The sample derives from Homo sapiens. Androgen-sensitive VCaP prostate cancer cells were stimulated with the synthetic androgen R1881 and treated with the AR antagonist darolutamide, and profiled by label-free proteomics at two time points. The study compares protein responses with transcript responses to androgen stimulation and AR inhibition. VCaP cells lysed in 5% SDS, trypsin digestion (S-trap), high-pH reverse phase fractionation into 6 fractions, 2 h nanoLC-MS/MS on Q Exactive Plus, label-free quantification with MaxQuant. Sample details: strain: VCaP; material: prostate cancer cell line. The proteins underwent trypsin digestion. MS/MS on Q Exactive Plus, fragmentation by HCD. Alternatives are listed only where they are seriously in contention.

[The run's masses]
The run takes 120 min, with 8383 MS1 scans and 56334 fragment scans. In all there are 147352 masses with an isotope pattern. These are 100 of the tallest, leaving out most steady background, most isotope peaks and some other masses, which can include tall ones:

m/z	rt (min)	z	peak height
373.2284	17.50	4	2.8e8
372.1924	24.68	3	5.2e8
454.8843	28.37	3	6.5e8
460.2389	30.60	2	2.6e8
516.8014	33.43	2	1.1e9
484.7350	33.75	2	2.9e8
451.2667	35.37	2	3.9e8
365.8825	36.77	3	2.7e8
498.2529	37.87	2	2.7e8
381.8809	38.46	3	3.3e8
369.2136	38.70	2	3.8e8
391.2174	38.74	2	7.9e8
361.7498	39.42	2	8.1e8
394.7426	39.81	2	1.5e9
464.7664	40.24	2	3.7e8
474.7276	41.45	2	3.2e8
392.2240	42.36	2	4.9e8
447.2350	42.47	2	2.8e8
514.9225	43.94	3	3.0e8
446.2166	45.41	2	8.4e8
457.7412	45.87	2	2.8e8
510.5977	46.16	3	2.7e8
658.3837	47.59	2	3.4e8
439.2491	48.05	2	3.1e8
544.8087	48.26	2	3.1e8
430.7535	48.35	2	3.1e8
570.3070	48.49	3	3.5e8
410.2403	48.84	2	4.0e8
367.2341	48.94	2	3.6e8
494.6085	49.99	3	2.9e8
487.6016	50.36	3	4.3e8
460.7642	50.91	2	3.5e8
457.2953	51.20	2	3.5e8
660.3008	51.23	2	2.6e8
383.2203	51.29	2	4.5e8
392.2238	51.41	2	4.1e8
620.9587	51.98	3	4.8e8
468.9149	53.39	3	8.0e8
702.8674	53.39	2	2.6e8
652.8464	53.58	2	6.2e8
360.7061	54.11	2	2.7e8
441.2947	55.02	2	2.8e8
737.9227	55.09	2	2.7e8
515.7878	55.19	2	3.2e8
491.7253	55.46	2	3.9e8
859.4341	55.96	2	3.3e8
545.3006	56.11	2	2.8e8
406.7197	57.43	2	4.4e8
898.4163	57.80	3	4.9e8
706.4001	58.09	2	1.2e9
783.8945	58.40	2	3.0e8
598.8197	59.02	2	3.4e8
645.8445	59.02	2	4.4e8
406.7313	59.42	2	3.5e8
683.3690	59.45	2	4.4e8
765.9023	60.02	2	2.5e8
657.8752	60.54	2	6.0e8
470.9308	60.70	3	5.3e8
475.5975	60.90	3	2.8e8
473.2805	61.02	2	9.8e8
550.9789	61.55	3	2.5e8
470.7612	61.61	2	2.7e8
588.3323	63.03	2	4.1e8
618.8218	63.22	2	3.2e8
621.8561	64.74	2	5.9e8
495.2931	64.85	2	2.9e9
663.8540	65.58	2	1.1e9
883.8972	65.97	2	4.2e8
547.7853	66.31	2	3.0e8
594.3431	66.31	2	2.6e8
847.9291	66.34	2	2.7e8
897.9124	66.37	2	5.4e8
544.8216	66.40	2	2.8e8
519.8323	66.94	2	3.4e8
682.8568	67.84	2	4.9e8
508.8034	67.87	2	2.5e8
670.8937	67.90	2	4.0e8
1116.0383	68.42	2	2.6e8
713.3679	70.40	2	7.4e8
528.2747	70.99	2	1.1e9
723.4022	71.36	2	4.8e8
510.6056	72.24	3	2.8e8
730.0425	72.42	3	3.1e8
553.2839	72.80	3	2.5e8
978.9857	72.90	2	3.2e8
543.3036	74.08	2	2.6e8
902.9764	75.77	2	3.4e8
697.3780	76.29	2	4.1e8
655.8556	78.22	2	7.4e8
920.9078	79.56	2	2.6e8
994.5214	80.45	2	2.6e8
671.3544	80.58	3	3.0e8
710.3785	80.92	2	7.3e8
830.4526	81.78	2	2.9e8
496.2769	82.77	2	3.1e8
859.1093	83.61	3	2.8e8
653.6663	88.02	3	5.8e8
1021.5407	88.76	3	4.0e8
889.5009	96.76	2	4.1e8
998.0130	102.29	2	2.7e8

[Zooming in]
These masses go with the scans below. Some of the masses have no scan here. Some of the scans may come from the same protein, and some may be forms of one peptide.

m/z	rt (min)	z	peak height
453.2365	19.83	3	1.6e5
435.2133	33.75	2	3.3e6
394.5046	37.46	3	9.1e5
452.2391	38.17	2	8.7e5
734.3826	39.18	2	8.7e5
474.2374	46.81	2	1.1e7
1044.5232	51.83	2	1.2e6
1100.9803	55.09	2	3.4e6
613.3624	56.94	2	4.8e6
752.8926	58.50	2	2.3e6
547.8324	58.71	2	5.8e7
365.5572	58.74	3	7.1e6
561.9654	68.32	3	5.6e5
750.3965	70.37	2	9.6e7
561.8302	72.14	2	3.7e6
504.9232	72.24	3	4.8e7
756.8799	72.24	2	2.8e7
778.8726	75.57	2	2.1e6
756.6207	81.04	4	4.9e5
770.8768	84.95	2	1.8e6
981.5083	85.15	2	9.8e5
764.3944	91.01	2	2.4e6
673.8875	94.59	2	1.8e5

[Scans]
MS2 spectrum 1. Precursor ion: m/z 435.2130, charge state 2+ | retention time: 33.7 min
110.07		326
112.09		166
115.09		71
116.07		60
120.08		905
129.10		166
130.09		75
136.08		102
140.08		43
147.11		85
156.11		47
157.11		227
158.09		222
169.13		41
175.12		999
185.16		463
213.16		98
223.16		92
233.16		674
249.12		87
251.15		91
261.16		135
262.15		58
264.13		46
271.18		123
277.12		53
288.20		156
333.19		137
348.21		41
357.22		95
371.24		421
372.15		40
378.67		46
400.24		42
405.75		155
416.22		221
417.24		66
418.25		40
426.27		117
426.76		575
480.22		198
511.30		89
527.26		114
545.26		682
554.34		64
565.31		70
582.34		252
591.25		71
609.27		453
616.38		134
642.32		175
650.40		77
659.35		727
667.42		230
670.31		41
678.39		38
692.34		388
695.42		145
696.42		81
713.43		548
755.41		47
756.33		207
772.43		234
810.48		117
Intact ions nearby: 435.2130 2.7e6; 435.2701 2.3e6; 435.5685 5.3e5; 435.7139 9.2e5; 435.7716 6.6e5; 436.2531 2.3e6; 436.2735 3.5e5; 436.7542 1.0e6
Interpretation: LFEM(+15.99)ASR (very strong, 99%)
Labelled peaks:
110.07		326 (?)
112.09		166 (imm(R-NH3))
115.09		71 (?)
116.07		60 (?)
120.08		905 (imm(F))
129.10		166 (?)
130.09		75 (?)
136.08		102 (?)
140.08		43 (?)
147.11		85 (?)
156.11		47 (?)
157.11		227 (y1-H2O)
158.09		222 (y1-NH3)
169.13		41 (?)
175.12		999 (y1)
185.16		463 (?)
213.16		98 (?)
223.16		92 (?)
233.16		674 (a2)
249.12		87 (?)
251.15		91 (?)
261.16		135 (b2)
262.15		58 (y2)
264.13		46 (?)
271.18		123 (?)
277.12		53 (?)
288.20		156 (?)
333.19		137 (y3)
348.21		41 (?)
357.22		95 (?)
371.24		421 (?)
372.15		40 (?)
378.67		46 (y6 2+)
400.24		42 (?)
405.75		155 (?)
416.22		221 (y4-CH4SO)
417.24		66 (?)
418.25		40 (?)
426.27		117 (?)
426.76		575 (?)
480.22		198 (y4)
511.30		89 (?)
527.26		114 (?)
545.26		682 (y5-CH4SO)
554.34		64 (?)
565.31		70 (?)
582.34		252 (?)
591.25		71 (y5-H2O)
609.27		453 (y5)
616.38		134 (?)
642.32		175 (?)
650.40		77 (?)
659.35		727 (?)
667.42		230 (?)
670.31		41 (?)
678.39		38 (?)
692.34		388 (y6-CH4SO)
695.42		145 (?)
696.42		81 (?)
713.43		548 (?)
755.41		47 (?)
756.33		207 (y6)
772.43		234 (?)
810.48		117 (?)

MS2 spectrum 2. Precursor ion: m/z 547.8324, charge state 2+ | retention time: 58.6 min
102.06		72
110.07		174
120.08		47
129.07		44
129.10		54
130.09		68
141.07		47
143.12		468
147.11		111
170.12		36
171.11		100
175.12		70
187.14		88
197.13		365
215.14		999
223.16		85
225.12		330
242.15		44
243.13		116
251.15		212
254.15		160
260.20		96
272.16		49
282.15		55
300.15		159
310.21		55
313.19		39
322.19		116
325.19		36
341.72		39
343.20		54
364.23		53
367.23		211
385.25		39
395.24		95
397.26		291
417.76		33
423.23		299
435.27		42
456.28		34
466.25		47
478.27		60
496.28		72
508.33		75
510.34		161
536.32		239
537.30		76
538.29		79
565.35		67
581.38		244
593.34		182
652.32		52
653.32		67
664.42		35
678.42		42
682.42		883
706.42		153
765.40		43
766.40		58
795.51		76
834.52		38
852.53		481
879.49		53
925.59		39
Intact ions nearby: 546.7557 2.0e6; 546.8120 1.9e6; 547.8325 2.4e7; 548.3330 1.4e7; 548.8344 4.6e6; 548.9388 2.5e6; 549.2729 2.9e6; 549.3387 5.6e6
Interpretation: ELGITALHIK (very strong, 99%)
Labelled peaks:
102.06		72 (a1)
110.07		174 (imm(H))
120.08		47 (?)
129.07		44 (?)
129.10		54 (y1-H2O)
130.09		68 (y1-NH3)
141.07		47 (?)
143.12		468 (int LG-CO)
147.11		111 (y1)
170.12		36 (?)
171.11		100 (int LG)
175.12		70 (?)
187.14		88 (?)
197.13		365 (?)
215.14		999 (a2)
223.16		85 (int LH-CO)
225.12		330 (b2-H2O)
242.15		44 (?)
243.13		116 (b2)
251.15		212 (int LH)
254.15		160 (?)
260.20		96 (y2)
272.16		49 (a3)
282.15		55 (b3-H2O)
300.15		159 (b3)
310.21		55 (?)
313.19		39 (?)
322.19		116 (int ALH)
325.19		36 (?)
341.72		39 (y6 2+)
343.20		54 (int GITA)
364.23		53 (int LHI)
367.23		211 (?)
385.25		39 (int LGIT)
395.24		95 (?)
397.26		291 (y3)
417.76		33 (y8-H2O 2+)
423.23		299 (int TALH)
435.27		42 (int ALHI)
456.28		34 (?)
466.25		47 (?)
478.27		60 (?)
496.28		72 (b5-H2O)
508.33		75 (?)
510.34		161 (y4)
536.32		239 (?)
537.30		76 (?)
538.29		79 (?)
565.35		67 (?)
581.38		244 (y5)
593.34		182 (?)
652.32		52 (?)
653.32		67 (?)
664.42		35 (y6-H2O)
678.42		42 (?)
682.42		883 (y6)
706.42		153 (?)
765.40		43 (?)
766.40		58 (?)
795.51		76 (y7)
834.52		38 (y8-H2O)
852.53		481 (y8)
879.49		53 (?)
925.59		39 (?)

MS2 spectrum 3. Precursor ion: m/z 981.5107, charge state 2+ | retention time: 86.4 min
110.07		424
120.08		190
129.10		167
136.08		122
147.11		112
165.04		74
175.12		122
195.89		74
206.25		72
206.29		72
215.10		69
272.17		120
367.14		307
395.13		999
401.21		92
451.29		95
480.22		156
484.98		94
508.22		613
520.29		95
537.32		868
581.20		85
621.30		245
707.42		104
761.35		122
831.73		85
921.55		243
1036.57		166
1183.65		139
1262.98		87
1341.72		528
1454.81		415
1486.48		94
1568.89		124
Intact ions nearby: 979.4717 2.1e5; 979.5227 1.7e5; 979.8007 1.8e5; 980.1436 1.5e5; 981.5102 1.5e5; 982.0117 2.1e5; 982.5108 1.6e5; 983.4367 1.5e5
Interpretation: (+27.99)-DNHLLGTFDLTGIPPAPR (strong, 90%)
Labelled peaks:
110.07		424 (imm(H))
120.08		190 (imm(F))
129.10		167 (?)
136.08		122 (?)
147.11		112 (?)
165.04		74 (?)
175.12		122 (y1)
195.89		74 (?)
206.25		72 (?)
206.29		72 (?)
215.10		69 (?)
272.17		120 (y2)
367.14		307 (a3)
395.13		999 (b3)
401.21		92 (?)
451.29		95 (?)
480.22		156 (a4)
484.98		94 (?)
508.22		613 (b4)
520.29		95 (y5-NH3)
537.32		868 (y5)
581.20		85 (?)
621.30		245 (b5)
707.42		104 (y7)
761.35		122 (b7-H2O)
831.73		85 (?)
921.55		243 (y9)
1036.57		166 (y10)
1183.65		139 (y11)
1262.98		87 (?)
1341.72		528 (y13)
1454.81		415 (y14)
1486.48		94 (?)
1568.89		124 (?)

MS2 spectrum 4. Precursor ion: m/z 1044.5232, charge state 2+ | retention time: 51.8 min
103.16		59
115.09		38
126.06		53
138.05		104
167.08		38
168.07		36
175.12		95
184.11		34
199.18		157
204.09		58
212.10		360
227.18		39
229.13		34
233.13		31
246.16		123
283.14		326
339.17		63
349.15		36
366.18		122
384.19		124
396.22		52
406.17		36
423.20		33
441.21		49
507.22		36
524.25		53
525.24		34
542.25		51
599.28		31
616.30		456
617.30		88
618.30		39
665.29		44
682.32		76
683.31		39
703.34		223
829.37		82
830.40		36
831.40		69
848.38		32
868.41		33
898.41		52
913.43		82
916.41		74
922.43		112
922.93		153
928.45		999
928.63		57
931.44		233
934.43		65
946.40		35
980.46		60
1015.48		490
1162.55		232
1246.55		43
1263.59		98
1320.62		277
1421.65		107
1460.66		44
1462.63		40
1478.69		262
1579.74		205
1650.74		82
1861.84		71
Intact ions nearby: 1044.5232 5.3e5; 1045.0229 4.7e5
Interpretation: LIPNATGTGTFSPGASPGSEAR (very strong, 99%)
Labelled peaks:
103.16		59 (?)
115.09		38 (?)
126.06		53 (?)
138.05		104 (?)
167.08		38 (?)
168.07		36 (?)
175.12		95 (y1)
184.11		34 (int PN-CO)
199.18		157 (a2)
204.09		58 (?)
212.10		360 (int PN)
227.18		39 (b2)
229.13		34 (y2-NH3)
233.13		31 (?)
246.16		123 (y2)
283.14		326 (int PNA)
339.17		63 (?)
349.15		36 (?)
366.18		122 (?)
384.19		124 (int PNAT)
396.22		52 (int IPNA)
406.17		36 (?)
423.20		33 (?)
441.21		49 (int PNATG)
507.22		36 (?)
524.25		53 (?)
525.24		34 (?)
542.25		51 (?)
599.28		31 (y6-NH3)
616.30		456 (y6)
617.30		88 (?)
618.30		39 (?)
665.29		44 (?)
682.32		76 (?)
683.31		39 (?)
703.34		223 (y7)
829.37		82 (?)
830.40		36 (?)
831.40		69 (y9)
848.38		32 (?)
868.41		33 (?)
898.41		52 (?)
913.43		82 (?)
916.41		74 (?)
922.43		112 (y20-H2O 2+)
922.93		153 (y20-NH3 2+)
928.45		999 (y10)
928.63		57 (?)
931.44		233 (y20 2+)
934.43		65 (?)
946.40		35 (?)
980.46		60 (?)
1015.48		490 (y11)
1162.55		232 (y12)
1246.55		43 (?)
1263.59		98 (y13)
1320.62		277 (y14)
1421.65		107 (?)
1460.66		44 (y16-H2O)
1462.63		40 (?)
1478.69		262 (y16)
1579.74		205 (y17)
1650.74		82 (?)
1861.84		71 (?)

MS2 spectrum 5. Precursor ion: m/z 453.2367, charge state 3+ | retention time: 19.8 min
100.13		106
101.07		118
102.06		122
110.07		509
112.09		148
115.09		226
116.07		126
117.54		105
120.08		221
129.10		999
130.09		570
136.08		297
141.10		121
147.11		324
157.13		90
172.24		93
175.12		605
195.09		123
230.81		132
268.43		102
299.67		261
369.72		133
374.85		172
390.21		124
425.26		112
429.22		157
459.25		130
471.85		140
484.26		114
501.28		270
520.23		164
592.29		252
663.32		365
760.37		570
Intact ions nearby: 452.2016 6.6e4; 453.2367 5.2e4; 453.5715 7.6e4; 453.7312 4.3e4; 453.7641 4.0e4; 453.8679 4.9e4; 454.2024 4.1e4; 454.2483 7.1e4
Interpretation: RSEKPPAGSIC(+57.02)R (strong, 90%)
Labelled peaks:
100.13		106 (?)
101.07		118 (?)
102.06		122 (imm(E))
110.07		509 (?)
112.09		148 (imm(R-NH3))
115.09		226 (?)
116.07		126 (?)
117.54		105 (?)
120.08		221 (?)
129.10		999 (?)
130.09		570 (?)
136.08		297 (?)
141.10		121 (?)
147.11		324 (?)
157.13		90 (?)
172.24		93 (?)
175.12		605 (y1)
195.09		123 (?)
230.81		132 (?)
268.43		102 (?)
299.67		261 (b5 2+)
369.72		133 (?)
374.85		172 (?)
390.21		124 (?)
425.26		112 (?)
429.22		157 (y8 2+)
459.25		130 (?)
471.85		140 (?)
484.26		114 (b4-NH3)
501.28		270 (b4)
520.23		164 (?)
592.29		252 (y5)
663.32		365 (y6)
760.37		570 (y7)

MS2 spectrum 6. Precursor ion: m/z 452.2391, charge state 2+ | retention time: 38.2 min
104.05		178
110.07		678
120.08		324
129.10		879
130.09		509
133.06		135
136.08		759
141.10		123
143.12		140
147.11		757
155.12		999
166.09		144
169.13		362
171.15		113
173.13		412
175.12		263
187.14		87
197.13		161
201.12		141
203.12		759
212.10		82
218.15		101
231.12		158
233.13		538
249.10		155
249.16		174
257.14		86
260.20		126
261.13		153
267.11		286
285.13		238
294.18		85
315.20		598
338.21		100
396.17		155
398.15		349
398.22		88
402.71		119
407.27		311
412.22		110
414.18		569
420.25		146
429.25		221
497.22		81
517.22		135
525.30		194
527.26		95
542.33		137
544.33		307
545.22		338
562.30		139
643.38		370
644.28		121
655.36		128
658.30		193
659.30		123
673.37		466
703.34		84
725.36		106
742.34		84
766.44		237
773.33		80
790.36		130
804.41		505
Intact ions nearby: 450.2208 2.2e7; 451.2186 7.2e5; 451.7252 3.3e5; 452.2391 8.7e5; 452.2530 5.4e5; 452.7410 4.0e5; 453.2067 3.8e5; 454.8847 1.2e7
Interpretation: VMEHFIK (strong, 90%)
Labelled peaks:
104.05		178 (imm(M))
110.07		678 (imm(H))
120.08		324 (imm(F))
129.10		879 (y1-H2O)
130.09		509 (y1-NH3)
133.06		135 (?)
136.08		759 (?)
141.10		123 (?)
143.12		140 (?)
147.11		757 (y1)
155.12		999 (?)
166.09		144 (?)
169.13		362 (?)
171.15		113 (?)
173.13		412 (?)
175.12		263 (?)
187.14		87 (?)
197.13		161 (?)
201.12		141 (?)
203.12		759 (a2)
212.10		82 (?)
218.15		101 (?)
231.12		158 (b2)
233.13		538 (?)
249.10		155 (?)
249.16		174 (?)
257.14		86 (?)
260.20		126 (y2)
261.13		153 (?)
267.11		286 (?)
285.13		238 (?)
294.18		85 (?)
315.20		598 (?)
338.21		100 (?)
396.17		155 (int EHF-H2O)
398.15		349 (int MEH)
398.22		88 (int HFI)
402.71		119 (y6 2+)
407.27		311 (y3)
412.22		110 (?)
414.18		569 (int EHF)
420.25		146 (?)
429.25		221 (?)
497.22		81 (b4)
517.22		135 (?)
525.30		194 (?)
527.26		95 (int EHFI)
542.33		137 (?)
544.33		307 (y4)
545.22		338 (int MEHF)
562.30		139 (?)
643.38		370 (?)
644.28		121 (b5)
655.36		128 (y5-H2O)
658.30		193 (?)
659.30		123 (?)
673.37		466 (y5)
703.34		84 (?)
725.36		106 (?)
742.34		84 (?)
766.44		237 (?)
773.33		80 (?)
790.36		130 (?)
804.41		505 (y6)
Probably mixed in: M(+15.99)LTINPAK/2 at m/z 452.25, with 218.15 y2 | 261.13 b2 | 315.20 y3 | 429.25 y4 | 542.33 y5 | 643.38 y6

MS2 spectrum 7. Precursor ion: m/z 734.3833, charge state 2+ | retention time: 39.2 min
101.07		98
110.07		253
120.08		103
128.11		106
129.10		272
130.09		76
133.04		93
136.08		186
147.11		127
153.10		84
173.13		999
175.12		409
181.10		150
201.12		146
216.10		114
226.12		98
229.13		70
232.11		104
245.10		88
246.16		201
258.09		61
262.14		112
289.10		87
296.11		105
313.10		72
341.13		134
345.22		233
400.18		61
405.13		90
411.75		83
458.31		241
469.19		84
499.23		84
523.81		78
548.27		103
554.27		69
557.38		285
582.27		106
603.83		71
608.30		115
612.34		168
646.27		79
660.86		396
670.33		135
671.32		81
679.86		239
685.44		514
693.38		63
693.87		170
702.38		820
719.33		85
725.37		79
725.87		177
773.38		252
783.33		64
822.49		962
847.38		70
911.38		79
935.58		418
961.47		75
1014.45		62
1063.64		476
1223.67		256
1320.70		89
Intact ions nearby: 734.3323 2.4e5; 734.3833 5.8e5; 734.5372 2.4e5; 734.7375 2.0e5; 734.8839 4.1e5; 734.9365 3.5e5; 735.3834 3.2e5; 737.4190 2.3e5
Interpretation: M(+15.99)PC(+57.02)QLHQVIVAR (very strong, 99%)
Labelled peaks:
101.07		98 (imm(Q))
110.07		253 (imm(H))
120.08		103 (?)
128.11		106 (?)
129.10		272 (?)
130.09		76 (?)
133.04		93 (imm(C(cam)))
136.08		186 (?)
147.11		127 (?)
153.10		84 (?)
173.13		999 (?)
175.12		409 (y1)
181.10		150 (b2-CH4SO)
201.12		146 (?)
216.10		114 (?)
226.12		98 (?)
229.13		70 (y2-NH3)
232.11		104 (?)
245.10		88 (b2)
246.16		201 (y2)
258.09		61 (int PC(+57.02))
262.14		112 (?)
289.10		87 (int C(+57.02)Q)
296.11		105 (?)
313.10		72 (?)
341.13		134 (b3-CH4SO)
345.22		233 (y3)
400.18		61 (?)
405.13		90 (b3)
411.75		83 (y7 2+)
458.31		241 (y4)
469.19		84 (b4-CH4SO)
499.23		84 (int PC(+57.02)QL)
523.81		78 (y9-NH3 2+)
548.27		103 (?)
554.27		69 (?)
557.38		285 (y5)
582.27		106 (b5-CH4SO)
603.83		71 (y10-NH3 2+)
608.30		115 (?)
612.34		168 (y10 2+)
646.27		79 (b5)
660.86		396 (y11 2+)
670.33		135 (?)
671.32		81 (?)
679.86		239 (?)
685.44		514 (y6)
693.38		63 (?)
693.87		170 (?)
702.38		820 (parent-CH4SO 2+)
719.33		85 (b6-CH4SO)
725.37		79 (parent-H2O 2+)
725.87		177 (parent-NH3 2+)
773.38		252 (?)
783.33		64 (b6)
822.49		962 (y7)
847.38		70 (?)
911.38		79 (?)
935.58		418 (y8)
961.47		75 (?)
1014.45		62 (?)
1063.64		476 (y9)
1223.67		256 (y10)
1320.70		89 (?)

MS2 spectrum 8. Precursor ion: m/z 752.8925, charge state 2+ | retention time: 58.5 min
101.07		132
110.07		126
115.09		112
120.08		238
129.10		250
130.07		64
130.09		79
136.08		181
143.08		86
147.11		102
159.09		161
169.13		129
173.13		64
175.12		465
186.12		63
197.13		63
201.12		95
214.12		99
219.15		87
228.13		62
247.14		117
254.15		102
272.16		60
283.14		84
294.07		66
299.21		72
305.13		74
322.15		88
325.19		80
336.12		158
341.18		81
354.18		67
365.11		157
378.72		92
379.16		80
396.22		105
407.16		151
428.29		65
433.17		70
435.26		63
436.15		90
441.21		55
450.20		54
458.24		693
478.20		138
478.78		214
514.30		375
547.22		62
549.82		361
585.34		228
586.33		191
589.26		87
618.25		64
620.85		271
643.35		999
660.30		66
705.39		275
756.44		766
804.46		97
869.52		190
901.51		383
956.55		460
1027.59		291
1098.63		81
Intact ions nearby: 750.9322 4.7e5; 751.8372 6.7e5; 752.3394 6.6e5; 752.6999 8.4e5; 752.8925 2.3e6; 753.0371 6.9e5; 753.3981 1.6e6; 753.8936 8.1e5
Interpretation: LC(+47.98)AAAASILGKPADR (strong, 90%)
Labelled peaks:
101.07		132 (?)
110.07		126 (?)
115.09		112 (int AA-CO)
120.08		238 (?)
129.10		250 (?)
130.07		64 (?)
130.09		79 (?)
136.08		181 (?)
143.08		86 (int AA)
147.11		102 (?)
159.09		161 (?)
169.13		129 (?)
173.13		64 (int SI-CO)
175.12		465 (y1)
186.12		63 (int GK)
197.13		63 (?)
201.12		95 (int SI)
214.12		99 (int AAA)
219.15		87 (?)
228.13		62 (?)
247.14		117 (?)
254.15		102 (int ASI-H2O)
272.16		60 (int ASI)
283.14		84 (?)
294.07		66 (int C(+47.98)AA)
299.21		72 (int LGK)
305.13		74 (?)
322.15		88 (?)
325.19		80 (?)
336.12		158 (b3)
341.18		81 (?)
354.18		67 (?)
365.11		157 (int C(+47.98)AAA)
378.72		92 (y7 2+)
379.16		80 (a4)
396.22		105 (?)
407.16		151 (b4)
428.29		65 (?)
433.17		70 (?)
435.26		63 (y8 2+)
436.15		90 (?)
441.21		55 (y4-NH3)
450.20		54 (a5)
458.24		693 (y4)
478.20		138 (b5)
478.78		214 (y9 2+)
514.30		375 (y10 2+)
547.22		62 (?)
549.82		361 (y11 2+)
585.34		228 (y12 2+)
586.33		191 (y5)
589.26		87 (?)
618.25		64 (b7-H2O)
620.85		271 (y13 2+)
643.35		999 (y6)
660.30		66 (?)
705.39		275 (?)
756.44		766 (y7)
804.46		97 (?)
869.52		190 (y8)
901.51		383 (?)
956.55		460 (y9)
1027.59		291 (y10)
1098.63		81 (y11)

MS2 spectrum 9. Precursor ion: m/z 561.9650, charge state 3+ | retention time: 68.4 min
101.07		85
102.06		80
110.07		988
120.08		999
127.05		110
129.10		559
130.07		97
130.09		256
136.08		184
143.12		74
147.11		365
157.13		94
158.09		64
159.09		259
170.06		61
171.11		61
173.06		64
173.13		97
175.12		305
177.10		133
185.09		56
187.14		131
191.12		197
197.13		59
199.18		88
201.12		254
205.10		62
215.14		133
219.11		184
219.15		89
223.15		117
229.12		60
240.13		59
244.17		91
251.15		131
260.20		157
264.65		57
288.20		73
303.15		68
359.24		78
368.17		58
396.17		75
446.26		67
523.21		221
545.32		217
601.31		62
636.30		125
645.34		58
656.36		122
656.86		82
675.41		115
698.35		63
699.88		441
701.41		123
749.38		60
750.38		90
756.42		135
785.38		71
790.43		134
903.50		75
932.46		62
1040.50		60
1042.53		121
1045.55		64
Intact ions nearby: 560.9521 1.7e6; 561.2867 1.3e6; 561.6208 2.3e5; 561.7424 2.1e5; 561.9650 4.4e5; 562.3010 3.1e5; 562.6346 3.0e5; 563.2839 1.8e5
Interpretation: GDLSLRPEDGVWALR (very strong, 99%)
Labelled peaks:
101.07		85 (?)
102.06		80 (imm(E))
110.07		988 (?)
120.08		999 (?)
127.05		110 (?)
129.10		559 (?)
130.07		97 (?)
130.09		256 (?)
136.08		184 (?)
143.12		74 (?)
147.11		365 (?)
157.13		94 (?)
158.09		64 (y1-NH3)
159.09		259 (imm(W))
170.06		61 (?)
171.11		61 (?)
173.06		64 (b2)
173.13		97 (?)
175.12		305 (y1)
177.10		133 (?)
185.09		56 (?)
187.14		131 (?)
191.12		197 (?)
197.13		59 (?)
199.18		88 (?)
201.12		254 (?)
205.10		62 (?)
215.14		133 (?)
219.11		184 (?)
219.15		89 (?)
223.15		117 (?)
229.12		60 (?)
240.13		59 (?)
244.17		91 (?)
251.15		131 (?)
260.20		157 (?)
264.65		57 (y4-NH3 2+)
288.20		73 (y2)
303.15		68 (?)
359.24		78 (y3)
368.17		58 (?)
396.17		75 (?)
446.26		67 (?)
523.21		221 (?)
545.32		217 (y4)
601.31		62 (?)
636.30		125 (?)
645.34		58 (?)
656.36		122 (y11 2+)
656.86		82 (?)
675.41		115 (?)
698.35		63 (?)
699.88		441 (y12 2+)
701.41		123 (y6)
749.38		60 (?)
750.38		90 (?)
756.42		135 (y13 2+)
785.38		71 (?)
790.43		134 (?)
903.50		75 (?)
932.46		62 (?)
1040.50		60 (b10)
1042.53		121 (y9)
1045.55		64 (?)

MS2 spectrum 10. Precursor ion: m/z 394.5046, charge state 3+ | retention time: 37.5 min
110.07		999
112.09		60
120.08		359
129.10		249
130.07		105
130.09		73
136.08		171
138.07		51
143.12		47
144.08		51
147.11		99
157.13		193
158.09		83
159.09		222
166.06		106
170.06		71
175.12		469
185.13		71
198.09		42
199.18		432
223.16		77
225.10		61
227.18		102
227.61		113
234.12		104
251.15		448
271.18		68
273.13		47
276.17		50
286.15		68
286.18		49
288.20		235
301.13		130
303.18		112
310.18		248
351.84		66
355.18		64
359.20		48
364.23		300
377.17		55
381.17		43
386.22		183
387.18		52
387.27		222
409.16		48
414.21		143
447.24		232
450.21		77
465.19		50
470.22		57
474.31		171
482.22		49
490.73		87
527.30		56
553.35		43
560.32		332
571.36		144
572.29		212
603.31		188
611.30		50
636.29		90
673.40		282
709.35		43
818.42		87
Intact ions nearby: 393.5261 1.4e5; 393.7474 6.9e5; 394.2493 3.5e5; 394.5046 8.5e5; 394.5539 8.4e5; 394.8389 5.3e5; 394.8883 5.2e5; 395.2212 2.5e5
Interpretation: M(+15.99)GGFHWM(+15.99)QR (very strong, 99%)
Labelled peaks:
110.07		999 (imm(H))
112.09		60 (imm(R-NH3))
120.08		359 (imm(F))
129.10		249 (?)
130.07		105 (?)
130.09		73 (?)
136.08		171 (?)
138.07		51 (?)
143.12		47 (?)
144.08		51 (?)
147.11		99 (?)
157.13		193 (?)
158.09		83 (y1-NH3)
159.09		222 (imm(W))
166.06		106 (?)
170.06		71 (?)
175.12		469 (y1)
185.13		71 (?)
198.09		42 (b3-CH4SO)
199.18		432 (?)
223.16		77 (?)
225.10		61 (?)
227.18		102 (?)
227.61		113 (?)
234.12		104 (?)
251.15		448 (?)
271.18		68 (?)
273.13		47 (?)
276.17		50 (?)
286.15		68 (y2-NH3)
286.18		49 (?)
288.20		235 (?)
301.13		130 (?)
303.18		112 (y2)
310.18		248 (?)
351.84		66 (?)
355.18		64 (?)
359.20		48 (?)
364.23		300 (?)
377.17		55 (?)
381.17		43 (?)
386.22		183 (y3-CH4SO)
387.18		52 (y5 2+)
387.27		222 (?)
409.16		48 (?)
414.21		143 (?)
447.24		232 (?)
450.21		77 (y3)
465.19		50 (?)
470.22		57 (?)
474.31		171 (?)
482.22		49 (b5-CH4SO)
490.73		87 (?)
527.30		56 (?)
553.35		43 (?)
560.32		332 (?)
571.36		144 (?)
572.29		212 (y4-CH4SO)
603.31		188 (?)
611.30		50 (?)
636.29		90 (y4)
673.40		282 (?)
709.35		43 (y5-CH4SO)
818.42		87 (?)
Probably mixed in: ILHSC(+57.02)PSVLR/3 at m/z 394.55, with 227.18 b2 | 288.20 y2 | 364.23 b3 | 387.27 y3 | 571.36 y5 | 611.30 b5 | 818.42 y7

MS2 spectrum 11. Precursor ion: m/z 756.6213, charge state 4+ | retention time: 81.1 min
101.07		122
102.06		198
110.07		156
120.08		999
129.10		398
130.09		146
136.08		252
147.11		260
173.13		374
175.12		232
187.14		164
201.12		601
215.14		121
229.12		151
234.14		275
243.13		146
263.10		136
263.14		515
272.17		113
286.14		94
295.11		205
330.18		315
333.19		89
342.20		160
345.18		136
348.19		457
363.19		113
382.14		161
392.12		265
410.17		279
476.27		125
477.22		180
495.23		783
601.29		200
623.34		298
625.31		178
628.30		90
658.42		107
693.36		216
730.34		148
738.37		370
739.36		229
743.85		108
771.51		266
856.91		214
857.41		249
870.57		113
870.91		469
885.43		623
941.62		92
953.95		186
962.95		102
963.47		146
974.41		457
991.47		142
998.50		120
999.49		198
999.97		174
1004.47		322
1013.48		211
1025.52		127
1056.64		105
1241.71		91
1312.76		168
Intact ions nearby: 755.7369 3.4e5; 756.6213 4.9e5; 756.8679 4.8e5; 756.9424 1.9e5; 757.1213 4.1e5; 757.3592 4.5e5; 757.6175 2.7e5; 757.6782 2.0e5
Interpretation: IRSEDEEDLGNARPSAPSTLFDFLESK (very strong, 99%)
Labelled peaks:
101.07		122 (?)
102.06		198 (imm(E))
110.07		156 (?)
120.08		999 (imm(F))
129.10		398 (y1-H2O)
130.09		146 (y1-NH3)
136.08		252 (?)
147.11		260 (y1)
173.13		374 (?)
175.12		232 (?)
187.14		164 (?)
201.12		601 (?)
215.14		121 (?)
229.12		151 (?)
234.14		275 (y2)
243.13		146 (?)
263.10		136 (?)
263.14		515 (?)
272.17		113 (?)
286.14		94 (int DLG)
295.11		205 (?)
330.18		315 (?)
333.19		89 (?)
342.20		160 (?)
345.18		136 (y3-H2O)
348.19		457 (?)
363.19		113 (y3)
382.14		161 (?)
392.12		265 (?)
410.17		279 (?)
476.27		125 (y4)
477.22		180 (?)
495.23		783 (?)
601.29		200 (b5)
623.34		298 (y5)
625.31		178 (?)
628.30		90 (?)
658.42		107 (?)
693.36		216 (?)
730.34		148 (b6)
738.37		370 (y6)
739.36		229 (?)
743.85		108 (?)
771.51		266 (?)
856.91		214 (?)
857.41		249 (?)
870.57		113 (?)
870.91		469 (b16 2+)
885.43		623 (y7)
941.62		92 (?)
953.95		186 (b18-H2O 2+)
962.95		102 (b18 2+)
963.47		146 (?)
974.41		457 (b8)
991.47		142 (?)
998.50		120 (y8)
999.49		198 (?)
999.97		174 (?)
1004.47		322 (b19-H2O 2+)
1013.48		211 (b19 2+)
1025.52		127 (y19 2+)
1056.64		105 (?)
1241.71		91 (?)
1312.76		168 (?)

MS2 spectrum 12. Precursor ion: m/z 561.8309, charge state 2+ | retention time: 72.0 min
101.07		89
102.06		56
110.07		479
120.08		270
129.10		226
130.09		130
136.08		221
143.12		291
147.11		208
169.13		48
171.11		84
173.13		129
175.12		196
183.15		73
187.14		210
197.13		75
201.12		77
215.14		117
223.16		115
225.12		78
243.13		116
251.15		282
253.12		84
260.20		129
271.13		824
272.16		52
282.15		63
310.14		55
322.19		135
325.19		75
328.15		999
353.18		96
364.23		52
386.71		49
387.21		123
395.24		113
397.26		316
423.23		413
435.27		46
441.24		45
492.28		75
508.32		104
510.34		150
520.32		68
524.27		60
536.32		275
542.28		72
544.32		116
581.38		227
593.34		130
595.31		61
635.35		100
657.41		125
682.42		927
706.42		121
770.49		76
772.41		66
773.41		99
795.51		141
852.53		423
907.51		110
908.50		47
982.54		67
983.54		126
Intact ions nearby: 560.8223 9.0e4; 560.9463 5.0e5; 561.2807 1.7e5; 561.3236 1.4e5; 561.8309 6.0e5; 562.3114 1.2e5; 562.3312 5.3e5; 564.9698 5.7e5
Against scan 2, this peptide measures about 28.00 Da heavier. Recurring here: that scan's y1, y2, y3, y4, y5, y6, y7 and y8. Shifted by that mass: scan 2's b2 to 271.13, b3 to 328.15.
Interpretation: (+27.99)-ELGITALHIK (strong, 85%)
Labelled peaks:
101.07		89 (?)
102.06		56 (imm(E))
110.07		479 (imm(H))
120.08		270 (?)
129.10		226 (y1-H2O)
130.09		130 (y1-NH3)
136.08		221 (?)
143.12		291 (int LG-CO)
147.11		208 (y1)
169.13		48 (?)
171.11		84 (int LG)
173.13		129 (?)
175.12		196 (?)
183.15		73 (?)
187.14		210 (int IT-CO)
197.13		75 (int IT-H2O)
201.12		77 (?)
215.14		117 (int IT)
223.16		115 (int LH-CO)
225.12		78 (?)
243.13		116 (a2)
251.15		282 (int LH)
253.12		84 (b2-H2O)
260.20		129 (y2)
271.13		824 (b2)
272.16		52 (int GIT)
282.15		63 (?)
310.14		55 (b3-H2O)
322.19		135 (int ALH)
325.19		75 (?)
328.15		999 (b3)
353.18		96 (?)
364.23		52 (int LHI)
386.71		49 (?)
387.21		123 (?)
395.24		113 (?)
397.26		316 (y3)
423.23		413 (int TALH)
435.27		46 (int ALHI)
441.24		45 (b4)
492.28		75 (?)
508.32		104 (?)
510.34		150 (y4)
520.32		68 (?)
524.27		60 (b5-H2O)
536.32		275 (?)
542.28		72 (b5)
544.32		116 (?)
581.38		227 (y5)
593.34		130 (?)
595.31		61 (b6-H2O)
635.35		100 (?)
657.41		125 (?)
682.42		927 (y6)
706.42		121 (?)
770.49		76 (?)
772.41		66 (?)
773.41		99 (?)
795.51		141 (y7)
852.53		423 (y8)
907.51		110 (?)
908.50		47 (?)
982.54		67 (?)
983.54		126 (?)

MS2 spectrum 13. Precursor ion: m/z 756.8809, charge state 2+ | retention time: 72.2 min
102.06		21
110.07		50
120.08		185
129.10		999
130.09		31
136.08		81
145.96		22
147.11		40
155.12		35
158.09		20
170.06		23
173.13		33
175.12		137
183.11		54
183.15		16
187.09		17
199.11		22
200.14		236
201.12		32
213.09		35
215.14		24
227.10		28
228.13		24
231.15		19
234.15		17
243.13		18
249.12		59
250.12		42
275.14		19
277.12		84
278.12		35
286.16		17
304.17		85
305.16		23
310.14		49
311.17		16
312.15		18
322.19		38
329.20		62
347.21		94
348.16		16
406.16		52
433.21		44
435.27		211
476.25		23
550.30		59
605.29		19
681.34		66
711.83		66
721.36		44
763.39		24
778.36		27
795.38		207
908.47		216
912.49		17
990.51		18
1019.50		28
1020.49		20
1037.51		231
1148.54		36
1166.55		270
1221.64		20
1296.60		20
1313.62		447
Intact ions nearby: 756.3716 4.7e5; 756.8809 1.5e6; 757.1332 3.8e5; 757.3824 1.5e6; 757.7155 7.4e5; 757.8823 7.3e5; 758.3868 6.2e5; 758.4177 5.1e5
Interpretation: AKFEELNMDLFR (very strong, 99%)
Labelled peaks:
102.06		21 (imm(E))
110.07		50 (?)
120.08		185 (imm(F))
129.10		999 (?)
130.09		31 (?)
136.08		81 (?)
145.96		22 (?)
147.11		40 (?)
155.12		35 (?)
158.09		20 (y1-NH3)
170.06		23 (?)
173.13		33 (?)
175.12		137 (y1)
183.11		54 (b2-NH3)
183.15		16 (?)
187.09		17 (?)
199.11		22 (?)
200.14		236 (b2)
201.12		32 (?)
213.09		35 (?)
215.14		24 (int EL-CO)
227.10		28 (?)
228.13		24 (int LN)
231.15		19 (?)
234.15		17 (?)
243.13		18 (int EL)
249.12		59 (int FE-CO)
250.12		42 (?)
275.14		19 (?)
277.12		84 (int FE)
278.12		35 (?)
286.16		17 (?)
304.17		85 (?)
305.16		23 (y2-NH3)
310.14		49 (?)
311.17		16 (?)
312.15		18 (?)
322.19		38 (y2)
329.20		62 (b3-H2O)
347.21		94 (b3)
348.16		16 (?)
406.16		52 (int FEE)
433.21		44 (?)
435.27		211 (y3)
476.25		23 (b4)
550.30		59 (y4)
605.29		19 (b5)
681.34		66 (y5)
711.83		66 (?)
721.36		44 (y11 2+)
763.39		24 (?)
778.36		27 (y6-NH3)
795.38		207 (y6)
908.47		216 (y7)
912.49		17 (?)
990.51		18 (?)
1019.50		28 (y8-H2O)
1020.49		20 (y8-NH3)
1037.51		231 (y8)
1148.54		36 (y9-H2O)
1166.55		270 (y9)
1221.64		20 (?)
1296.60		20 (y10-NH3)
1313.62		447 (y10)

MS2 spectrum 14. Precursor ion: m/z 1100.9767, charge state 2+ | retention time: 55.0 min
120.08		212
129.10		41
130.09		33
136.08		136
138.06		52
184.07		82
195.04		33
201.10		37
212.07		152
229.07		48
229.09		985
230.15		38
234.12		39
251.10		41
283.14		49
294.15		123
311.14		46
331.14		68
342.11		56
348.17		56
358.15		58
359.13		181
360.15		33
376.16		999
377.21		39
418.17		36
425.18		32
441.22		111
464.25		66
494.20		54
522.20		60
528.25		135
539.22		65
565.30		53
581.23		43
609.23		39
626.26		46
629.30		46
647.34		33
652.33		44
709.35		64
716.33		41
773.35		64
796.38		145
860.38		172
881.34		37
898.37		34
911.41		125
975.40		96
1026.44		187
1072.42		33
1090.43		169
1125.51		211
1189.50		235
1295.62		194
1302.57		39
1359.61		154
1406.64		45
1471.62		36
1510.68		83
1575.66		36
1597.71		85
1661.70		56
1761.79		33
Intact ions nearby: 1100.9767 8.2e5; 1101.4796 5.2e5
Interpretation: NNFYSSQGIVDDSGSTSFM(+15.99)K via the M+1 peak (very strong, 98%)
Labelled peaks:
120.08		212 (imm(F))
129.10		41 (y1-H2O)
130.09		33 (y1-NH3)
136.08		136 (imm(Y))
138.06		52 (?)
184.07		82 (?)
195.04		33 (?)
201.10		37 (a2)
212.07		152 (b2-NH3)
229.07		48 (?)
229.09		985 (b2)
230.15		38 (y2-CH4SO)
234.12		39 (?)
251.10		41 (int YS)
283.14		49 (int FY-CO)
294.15		123 (y2)
311.14		46 (int FY)
331.14		68 (?)
342.11		56 (?)
348.17		56 (a3)
358.15		58 (b3-H2O)
359.13		181 (b3-NH3)
360.15		33 (int SSQG)
376.16		999 (b3)
377.21		39 (?)
418.17		36 (?)
425.18		32 (int NFY)
441.22		111 (y3)
464.25		66 (y4-CH4SO)
494.20		54 (?)
522.20		60 (b4-NH3)
528.25		135 (y4)
539.22		65 (b4)
565.30		53 (y5-CH4SO)
581.23		43 (?)
609.23		39 (b5-NH3)
626.26		46 (b5)
629.30		46 (y5)
647.34		33 (?)
652.33		44 (y6-CH4SO)
709.35		64 (y7-CH4SO)
716.33		41 (y6)
773.35		64 (y7)
796.38		145 (y8-CH4SO)
860.38		172 (y8)
881.34		37 (b8-NH3)
898.37		34 (b8)
911.41		125 (y9-CH4SO)
975.40		96 (y9)
1026.44		187 (y10-CH4SO)
1072.42		33 (y10-H2O)
1090.43		169 (y10)
1125.51		211 (y11-CH4SO)
1189.50		235 (y11)
1295.62		194 (y13-CH4SO)
1302.57		39 (y12)
1359.61		154 (y13)
1406.64		45 (?)
1471.62		36 (?)
1510.68		83 (?)
1575.66		36 (?)
1597.71		85 (?)
1661.70		56 (?)
1761.79		33 (?)

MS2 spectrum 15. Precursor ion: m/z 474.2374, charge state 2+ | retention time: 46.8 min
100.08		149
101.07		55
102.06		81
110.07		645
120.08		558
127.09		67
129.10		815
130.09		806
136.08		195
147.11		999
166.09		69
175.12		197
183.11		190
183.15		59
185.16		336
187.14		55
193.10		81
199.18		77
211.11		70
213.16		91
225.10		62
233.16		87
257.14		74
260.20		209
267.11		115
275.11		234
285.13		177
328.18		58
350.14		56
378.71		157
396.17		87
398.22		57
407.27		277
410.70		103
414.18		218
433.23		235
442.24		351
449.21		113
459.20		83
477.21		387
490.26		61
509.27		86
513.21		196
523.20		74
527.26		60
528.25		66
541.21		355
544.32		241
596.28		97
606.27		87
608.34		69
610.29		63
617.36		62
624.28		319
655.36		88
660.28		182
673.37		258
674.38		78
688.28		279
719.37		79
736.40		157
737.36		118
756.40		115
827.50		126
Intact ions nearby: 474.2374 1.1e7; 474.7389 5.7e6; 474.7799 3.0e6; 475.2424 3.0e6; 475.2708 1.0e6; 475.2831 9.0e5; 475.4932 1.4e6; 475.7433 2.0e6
Against scan 6, this peptide measures about 44.00 Da heavier. The peaks in common include that scan's y1, y2, y3, y4 and y5. Shifted by that mass: scan 6's b2 to 275.11, b4 to 541.21, b5 to 688.28.
Interpretation: (+27.99)-VM(+15.99)EHFIK (strong, 90%)
Labelled peaks:
100.08		149 (a1)
101.07		55 (?)
102.06		81 (imm(E))
110.07		645 (imm(H))
120.08		558 (imm(F))
127.09		67 (?)
129.10		815 (y1-H2O)
130.09		806 (y1-NH3)
136.08		195 (?)
147.11		999 (y1)
166.09		69 (?)
175.12		197 (?)
183.11		190 (?)
183.15		59 (?)
185.16		336 (?)
187.14		55 (?)
193.10		81 (?)
199.18		77 (?)
211.11		70 (b2-CH4SO)
213.16		91 (?)
225.10		62 (?)
233.16		87 (?)
257.14		74 (int HF-CO)
260.20		209 (y2)
267.11		115 (int EH)
275.11		234 (b2)
285.13		177 (int HF)
328.18		58 (y5-H2O 2+)
350.14		56 (?)
378.71		157 (y6-CH4SO 2+)
396.17		87 (int EHF-H2O)
398.22		57 (int HFI)
407.27		277 (y3)
410.70		103 (y6 2+)
414.18		218 (int EHF)
433.23		235 (?)
442.24		351 (parent-CH4SO 2+)
449.21		113 (?)
459.20		83 (?)
477.21		387 (b4-CH4SO)
490.26		61 (?)
509.27		86 (?)
513.21		196 (a4)
523.20		74 (b4-H2O)
527.26		60 (int EHFI)
528.25		66 (?)
541.21		355 (b4)
544.32		241 (y4)
596.28		97 (?)
606.27		87 (?)
608.34		69 (?)
610.29		63 (?)
617.36		62 (?)
624.28		319 (b5-CH4SO)
655.36		88 (y5-H2O)
660.28		182 (a5)
673.37		258 (y5)
674.38		78 (?)
688.28		279 (b5)
719.37		79 (?)
736.40		157 (?)
737.36		118 (b6-CH4SO)
756.40		115 (y6-CH4SO)
827.50		126 (?)

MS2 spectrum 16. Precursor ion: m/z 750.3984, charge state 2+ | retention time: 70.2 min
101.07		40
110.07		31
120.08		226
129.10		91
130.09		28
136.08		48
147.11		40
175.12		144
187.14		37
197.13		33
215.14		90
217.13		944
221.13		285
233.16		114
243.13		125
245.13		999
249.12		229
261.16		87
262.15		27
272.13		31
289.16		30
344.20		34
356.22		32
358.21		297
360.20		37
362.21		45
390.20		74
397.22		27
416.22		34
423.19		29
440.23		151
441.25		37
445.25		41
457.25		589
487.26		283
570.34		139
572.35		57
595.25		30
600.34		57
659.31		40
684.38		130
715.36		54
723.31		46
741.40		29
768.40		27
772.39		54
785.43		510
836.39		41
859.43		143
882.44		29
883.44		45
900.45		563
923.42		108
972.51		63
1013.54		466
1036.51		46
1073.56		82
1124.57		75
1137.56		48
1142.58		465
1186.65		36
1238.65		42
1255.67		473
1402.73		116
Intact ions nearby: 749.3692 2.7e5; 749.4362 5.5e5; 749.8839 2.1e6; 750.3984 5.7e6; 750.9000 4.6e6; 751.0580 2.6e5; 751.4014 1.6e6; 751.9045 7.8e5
Interpretation: PFLELDTNLPANR (very strong, 99%)
Labelled peaks:
101.07		40 (?)
110.07		31 (?)
120.08		226 (imm(F))
129.10		91 (?)
130.09		28 (?)
136.08		48 (?)
147.11		40 (?)
175.12		144 (y1)
187.14		37 (?)
197.13		33 (?)
215.14		90 (int LE-CO)
217.13		944 (a2)
221.13		285 (?)
233.16		114 (int FL-CO)
243.13		125 (int LE)
245.13		999 (b2)
249.12		229 (?)
261.16		87 (int FL)
262.15		27 (?)
272.13		31 (y2-NH3)
289.16		30 (y2)
344.20		34 (?)
356.22		32 (int LEL)
358.21		297 (b3)
360.20		37 (y3)
362.21		45 (?)
390.20		74 (int FLE)
397.22		27 (?)
416.22		34 (?)
423.19		29 (?)
440.23		151 (y4-NH3)
441.25		37 (?)
445.25		41 (?)
457.25		589 (y4)
487.26		283 (b4)
570.34		139 (y5)
572.35		57 (a5)
595.25		30 (?)
600.34		57 (b5)
659.31		40 (?)
684.38		130 (y6)
715.36		54 (b6)
723.31		46 (?)
741.40		29 (?)
768.40		27 (y7-NH3)
772.39		54 (?)
785.43		510 (y7)
836.39		41 (?)
859.43		143 (?)
882.44		29 (y8-H2O)
883.44		45 (?)
900.45		563 (y8)
923.42		108 (?)
972.51		63 (?)
1013.54		466 (y9)
1036.51		46 (?)
1073.56		82 (?)
1124.57		75 (y10-H2O)
1137.56		48 (?)
1142.58		465 (y10)
1186.65		36 (?)
1238.65		42 (y11-NH3)
1255.67		473 (y11)
1402.73		116 (y12)

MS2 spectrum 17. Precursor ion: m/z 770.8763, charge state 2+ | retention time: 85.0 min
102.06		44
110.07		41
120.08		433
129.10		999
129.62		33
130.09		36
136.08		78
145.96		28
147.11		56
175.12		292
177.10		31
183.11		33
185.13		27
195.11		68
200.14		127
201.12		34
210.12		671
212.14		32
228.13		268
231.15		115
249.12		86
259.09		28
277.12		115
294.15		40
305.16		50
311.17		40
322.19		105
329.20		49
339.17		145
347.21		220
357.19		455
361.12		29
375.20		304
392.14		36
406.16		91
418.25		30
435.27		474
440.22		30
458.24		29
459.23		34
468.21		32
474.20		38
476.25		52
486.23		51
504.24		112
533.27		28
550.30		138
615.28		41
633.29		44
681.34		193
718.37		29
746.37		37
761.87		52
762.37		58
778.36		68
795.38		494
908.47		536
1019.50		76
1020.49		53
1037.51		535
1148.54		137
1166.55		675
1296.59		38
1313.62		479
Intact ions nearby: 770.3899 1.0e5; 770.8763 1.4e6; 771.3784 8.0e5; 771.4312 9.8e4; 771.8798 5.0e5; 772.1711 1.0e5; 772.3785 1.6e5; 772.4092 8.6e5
Relative to scan 13, the neutral mass is about 27.99 Da heavier. Shared peaks include scan 13's y3, y4, y5, y6, y7, y8, y9 and y10. Moved by the same mass: scan 13's b2 to 228.13, b3 to 375.20, b4 to 504.24, b5 to 633.29.
Interpretation: (+27.99)-AKFEELNMDLFR (strong, 85%)
Labelled peaks:
102.06		44 (imm(E))
110.07		41 (?)
120.08		433 (imm(F))
129.10		999 (?)
129.62		33 (?)
130.09		36 (?)
136.08		78 (?)
145.96		28 (?)
147.11		56 (?)
175.12		292 (y1)
177.10		31 (?)
183.11		33 (?)
185.13		27 (?)
195.11		68 (?)
200.14		127 (a2)
201.12		34 (?)
210.12		671 (b2-H2O)
212.14		32 (?)
228.13		268 (b2)
231.15		115 (?)
249.12		86 (int FE-CO)
259.09		28 (int EE)
277.12		115 (int FE)
294.15		40 (?)
305.16		50 (y2-NH3)
311.17		40 (?)
322.19		105 (y2)
329.20		49 (?)
339.17		145 (?)
347.21		220 (a3)
357.19		455 (b3-H2O)
361.12		29 (int NMD)
375.20		304 (b3)
392.14		36 (?)
406.16		91 (int FEE)
418.25		30 (y3-NH3)
435.27		474 (y3)
440.22		30 (?)
458.24		29 (?)
459.23		34 (?)
468.21		32 (?)
474.20		38 (int LNMD)
476.25		52 (a4)
486.23		51 (b4-H2O)
504.24		112 (b4)
533.27		28 (y4-NH3)
550.30		138 (y4)
615.28		41 (b5-H2O)
633.29		44 (b5)
681.34		193 (y5)
718.37		29 (a6)
746.37		37 (b6)
761.87		52 (parent-H2O 2+)
762.37		58 (parent-NH3 2+)
778.36		68 (y6-NH3)
795.38		494 (y6)
908.47		536 (y7)
1019.50		76 (y8-H2O)
1020.49		53 (y8-NH3)
1037.51		535 (y8)
1148.54		137 (y9-H2O)
1166.55		675 (y9)
1296.59		38 (y10-NH3)
1313.62		479 (y10)

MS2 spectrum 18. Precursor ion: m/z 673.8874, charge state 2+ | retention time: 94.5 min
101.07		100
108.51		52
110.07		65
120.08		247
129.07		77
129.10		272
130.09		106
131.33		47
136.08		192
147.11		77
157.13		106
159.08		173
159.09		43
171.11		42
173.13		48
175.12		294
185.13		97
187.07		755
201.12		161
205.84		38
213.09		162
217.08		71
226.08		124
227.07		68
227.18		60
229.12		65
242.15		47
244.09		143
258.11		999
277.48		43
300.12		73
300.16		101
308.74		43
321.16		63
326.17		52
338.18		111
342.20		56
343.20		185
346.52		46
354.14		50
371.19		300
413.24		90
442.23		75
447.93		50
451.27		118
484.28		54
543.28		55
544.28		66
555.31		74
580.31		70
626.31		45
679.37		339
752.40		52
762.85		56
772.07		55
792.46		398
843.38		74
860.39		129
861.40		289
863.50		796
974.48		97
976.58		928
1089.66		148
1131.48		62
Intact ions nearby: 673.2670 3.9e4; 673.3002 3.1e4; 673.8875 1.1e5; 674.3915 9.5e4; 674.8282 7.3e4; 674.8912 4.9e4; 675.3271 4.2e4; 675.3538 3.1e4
Interpretation: DAAILAIVEIYR (very strong, 99%)
Labelled peaks:
101.07		100 (?)
108.51		52 (?)
110.07		65 (?)
120.08		247 (?)
129.07		77 (?)
129.10		272 (?)
130.09		106 (?)
131.33		47 (?)
136.08		192 (imm(Y))
147.11		77 (?)
157.13		106 (int AI-CO)
159.08		173 (a2)
159.09		43 (?)
171.11		42 (?)
173.13		48 (?)
175.12		294 (y1)
185.13		97 (int AI)
187.07		755 (b2)
201.12		161 (int VE-CO)
205.84		38 (?)
213.09		162 (?)
217.08		71 (?)
226.08		124 (?)
227.07		68 (?)
227.18		60 (int IL)
229.12		65 (int VE)
242.15		47 (?)
244.09		143 (?)
258.11		999 (b3)
277.48		43 (?)
300.12		73 (?)
300.16		101 (?)
308.74		43 (?)
321.16		63 (y2-NH3)
326.17		52 (?)
338.18		111 (y2)
342.20		56 (int IVE)
343.20		185 (a4)
346.52		46 (?)
354.14		50 (?)
371.19		300 (b4)
413.24		90 (int AIVE)
442.23		75 (?)
447.93		50 (?)
451.27		118 (y3)
484.28		54 (b5)
543.28		55 (?)
544.28		66 (?)
555.31		74 (b6)
580.31		70 (y4)
626.31		45 (?)
679.37		339 (y5)
752.40		52 (?)
762.85		56 (?)
772.07		55 (?)
792.46		398 (y6)
843.38		74 (?)
860.39		129 (?)
861.40		289 (?)
863.50		796 (y7)
974.48		97 (?)
976.58		928 (y8)
1089.66		148 (y9)
1131.48		62 (?)

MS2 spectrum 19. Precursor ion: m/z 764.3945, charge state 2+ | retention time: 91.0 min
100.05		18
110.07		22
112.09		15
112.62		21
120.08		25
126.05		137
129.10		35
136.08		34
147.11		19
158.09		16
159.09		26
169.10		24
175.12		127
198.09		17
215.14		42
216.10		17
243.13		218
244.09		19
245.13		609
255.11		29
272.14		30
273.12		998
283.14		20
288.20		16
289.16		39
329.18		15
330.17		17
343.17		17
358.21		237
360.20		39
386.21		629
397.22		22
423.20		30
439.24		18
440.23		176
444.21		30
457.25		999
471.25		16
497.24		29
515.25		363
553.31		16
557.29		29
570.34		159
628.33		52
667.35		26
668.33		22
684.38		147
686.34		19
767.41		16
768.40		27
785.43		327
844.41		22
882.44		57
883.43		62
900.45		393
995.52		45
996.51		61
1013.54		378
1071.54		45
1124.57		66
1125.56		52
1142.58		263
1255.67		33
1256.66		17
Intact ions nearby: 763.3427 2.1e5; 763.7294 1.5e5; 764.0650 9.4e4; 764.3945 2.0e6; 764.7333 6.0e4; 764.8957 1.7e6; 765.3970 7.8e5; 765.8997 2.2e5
Against scan 16, the neutral mass is about 27.99 Da heavier. The peaks in common include scan 16's y4, y5, y6, y7, y8, y9, y10 and y11. Moved by the same mass: that scan's b2 to 273.12, b3 to 386.21, b4 to 515.25, b5 to 628.33.
Interpretation: (+27.99)-PFLELDTNLPANR (strong, 90%)
Labelled peaks:
100.05		18 (?)
110.07		22 (?)
112.09		15 (imm(R-NH3))
112.62		21 (?)
120.08		25 (imm(F))
126.05		137 (b1)
129.10		35 (?)
136.08		34 (?)
147.11		19 (?)
158.09		16 (y1-NH3)
159.09		26 (?)
169.10		24 (int PA)
175.12		127 (y1)
198.09		17 (int TN-H2O)
215.14		42 (int LE-CO)
216.10		17 (int TN)
243.13		218 (int LE)
244.09		19 (?)
245.13		609 (a2)
255.11		29 (b2-H2O)
272.14		30 (y2-NH3)
273.12		998 (b2)
283.14		20 (int PAN)
288.20		16 (?)
289.16		39 (y2)
329.18		15 (int TNL)
330.17		17 (int LDT)
343.17		17 (?)
358.21		237 (a3)
360.20		39 (y3)
386.21		629 (b3)
397.22		22 (?)
423.20		30 (?)
439.24		18 (y4-H2O)
440.23		176 (y4-NH3)
444.21		30 (int LDTN)
457.25		999 (y4)
471.25		16 (int LELD)
497.24		29 (b4-H2O)
515.25		363 (b4)
553.31		16 (y5-NH3)
557.29		29 (?)
570.34		159 (y5)
628.33		52 (b5)
667.35		26 (y6-NH3)
668.33		22 (?)
684.38		147 (y6)
686.34		19 (?)
767.41		16 (y7-H2O)
768.40		27 (y7-NH3)
785.43		327 (y7)
844.41		22 (b7)
882.44		57 (y8-H2O)
883.43		62 (y8-NH3)
900.45		393 (y8)
995.52		45 (y9-H2O)
996.51		61 (y9-NH3)
1013.54		378 (y9)
1071.54		45 (b9)
1124.57		66 (y10-H2O)
1125.56		52 (y10-NH3)
1142.58		263 (y10)
1255.67		33 (y11)
1256.66		17 (?)

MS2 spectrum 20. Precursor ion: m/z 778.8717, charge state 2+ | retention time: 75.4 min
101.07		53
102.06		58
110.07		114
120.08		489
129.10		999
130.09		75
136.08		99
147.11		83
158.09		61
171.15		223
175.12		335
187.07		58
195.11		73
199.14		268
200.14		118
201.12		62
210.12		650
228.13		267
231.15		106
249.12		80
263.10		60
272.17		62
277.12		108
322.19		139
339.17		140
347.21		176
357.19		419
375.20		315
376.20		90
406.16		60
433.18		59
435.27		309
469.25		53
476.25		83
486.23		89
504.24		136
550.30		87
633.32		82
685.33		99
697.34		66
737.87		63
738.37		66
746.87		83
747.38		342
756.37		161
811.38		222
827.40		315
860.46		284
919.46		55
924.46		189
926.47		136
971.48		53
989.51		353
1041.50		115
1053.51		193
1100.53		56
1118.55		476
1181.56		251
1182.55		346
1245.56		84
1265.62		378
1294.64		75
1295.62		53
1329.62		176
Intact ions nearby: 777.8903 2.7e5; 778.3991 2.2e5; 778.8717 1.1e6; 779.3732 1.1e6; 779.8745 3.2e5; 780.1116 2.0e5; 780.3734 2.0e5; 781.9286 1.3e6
Against scan 17, this peptide measures about 15.99 Da heavier. The peaks in common include that scan's b2, b3, b4, y1, y2, y3 and y4. Moved by the same mass: that scan's y5 to 697.34, y6 to 811.38, y7 to 924.46, y8 to 1053.51, y9 to 1182.55.
Interpretation: (+27.99)-AKFEELNM(+15.99)DLFR (strong, 85%)
Labelled peaks:
101.07		53 (?)
102.06		58 (imm(E))
110.07		114 (?)
120.08		489 (imm(F))
129.10		999 (?)
130.09		75 (?)
136.08		99 (?)
147.11		83 (?)
158.09		61 (y1-NH3)
171.15		223 (?)
175.12		335 (y1)
187.07		58 (?)
195.11		73 (?)
199.14		268 (?)
200.14		118 (a2)
201.12		62 (?)
210.12		650 (b2-H2O)
228.13		267 (b2)
231.15		106 (?)
249.12		80 (int FE-CO)
263.10		60 (?)
272.17		62 (?)
277.12		108 (int FE)
322.19		139 (y2)
339.17		140 (?)
347.21		176 (a3)
357.19		419 (b3-H2O)
375.20		315 (b3)
376.20		90 (?)
406.16		60 (int FEE)
433.18		59 (?)
435.27		309 (y3)
469.25		53 (?)
476.25		83 (a4)
486.23		89 (b4-H2O)
504.24		136 (b4)
550.30		87 (y4)
633.32		82 (?)
685.33		99 (?)
697.34		66 (y5)
737.87		63 (?)
738.37		66 (?)
746.87		83 (parent-CH4SO 2+)
747.38		342 (y6-CH4SO)
756.37		161 (?)
811.38		222 (y6)
827.40		315 (?)
860.46		284 (y7-CH4SO)
919.46		55 (?)
924.46		189 (y7)
926.47		136 (?)
971.48		53 (?)
989.51		353 (y8-CH4SO)
1041.50		115 (?)
1053.51		193 (y8)
1100.53		56 (?)
1118.55		476 (y9-CH4SO)
1181.56		251 (?)
1182.55		346 (y9)
1245.56		84 (?)
1265.62		378 (y10-CH4SO)
1294.64		75 (?)
1295.62		53 (?)
1329.62		176 (y10)

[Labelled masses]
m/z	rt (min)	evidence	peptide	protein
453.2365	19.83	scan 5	RSEKPPAGSIC(+57.02)R	RRP1
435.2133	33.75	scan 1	LFEM(+15.99)ASR	RRP1
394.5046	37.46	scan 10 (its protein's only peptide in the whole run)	M(+15.99)GGFHWM(+15.99)QR	TCEAL3 (or a close relative) (rests on one peptide)
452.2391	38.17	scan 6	VMEHFIK	HSPA5
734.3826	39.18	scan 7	M(+15.99)PC(+57.02)QLHQVIVAR	CAPN2
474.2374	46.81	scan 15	(+27.99)-VM(+15.99)EHFIK	HSPA5
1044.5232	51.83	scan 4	LIPNATGTGTFSPGASPGSEAR	PKN1
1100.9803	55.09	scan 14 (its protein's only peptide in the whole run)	NNFYSSQGIVDDSGSTSFM(+15.99)K via the M+1 peak	TMPRSS2 (rests on one peptide)
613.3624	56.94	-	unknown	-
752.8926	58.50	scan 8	LC(+47.98)AAAASILGKPADR	DDT (or a close relative)
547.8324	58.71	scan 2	ELGITALHIK	RPS14
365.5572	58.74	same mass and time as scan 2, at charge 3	ELGITALHIK	RPS14
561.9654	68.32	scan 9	GDLSLRPEDGVWALR	TRIM26
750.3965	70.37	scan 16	PFLELDTNLPANR	DDT (or a close relative)
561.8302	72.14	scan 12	(+27.99)-ELGITALHIK	RPS14
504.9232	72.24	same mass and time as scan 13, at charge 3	AKFEELNMDLFR	HSPA5
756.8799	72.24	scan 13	AKFEELNMDLFR	HSPA5
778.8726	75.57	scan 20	(+27.99)-AKFEELNM(+15.99)DLFR	HSPA5
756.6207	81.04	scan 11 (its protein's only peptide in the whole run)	IRSEDEEDLGNARPSAPSTLFDFLESK	TDRD3 (rests on one peptide)
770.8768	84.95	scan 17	(+27.99)-AKFEELNMDLFR	HSPA5
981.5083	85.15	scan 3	(+27.99)-DNHLLGTFDLTGIPPAPR	HSPA5
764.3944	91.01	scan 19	(+27.99)-PFLELDTNLPANR	DDT (or a close relative)
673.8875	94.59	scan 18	DAAILAIVEIYR	CLASP2

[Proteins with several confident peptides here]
- Scans 1 and 5: 2 peptides of Ribosomal RNA processing protein 1 homolog A (RRP1, P56182). These scans cover residues 264-275 and 307-313 of its 461 residues.
- Scans 3, 6, 13, 15, 17 and 20: 3 peptides of Endoplasmic reticulum chaperone BiP (HSPA5, P11021). These scans cover residues 262-268, 325-336 and 475-492 of its 654 residues.
- Scans 8, 16 and 19: 2 peptides of D-dopachrome decarboxylase (DDT, P30046). These scans cover residues 2-14 and 23-37 of its 118 residues. Each could also come from a close relative.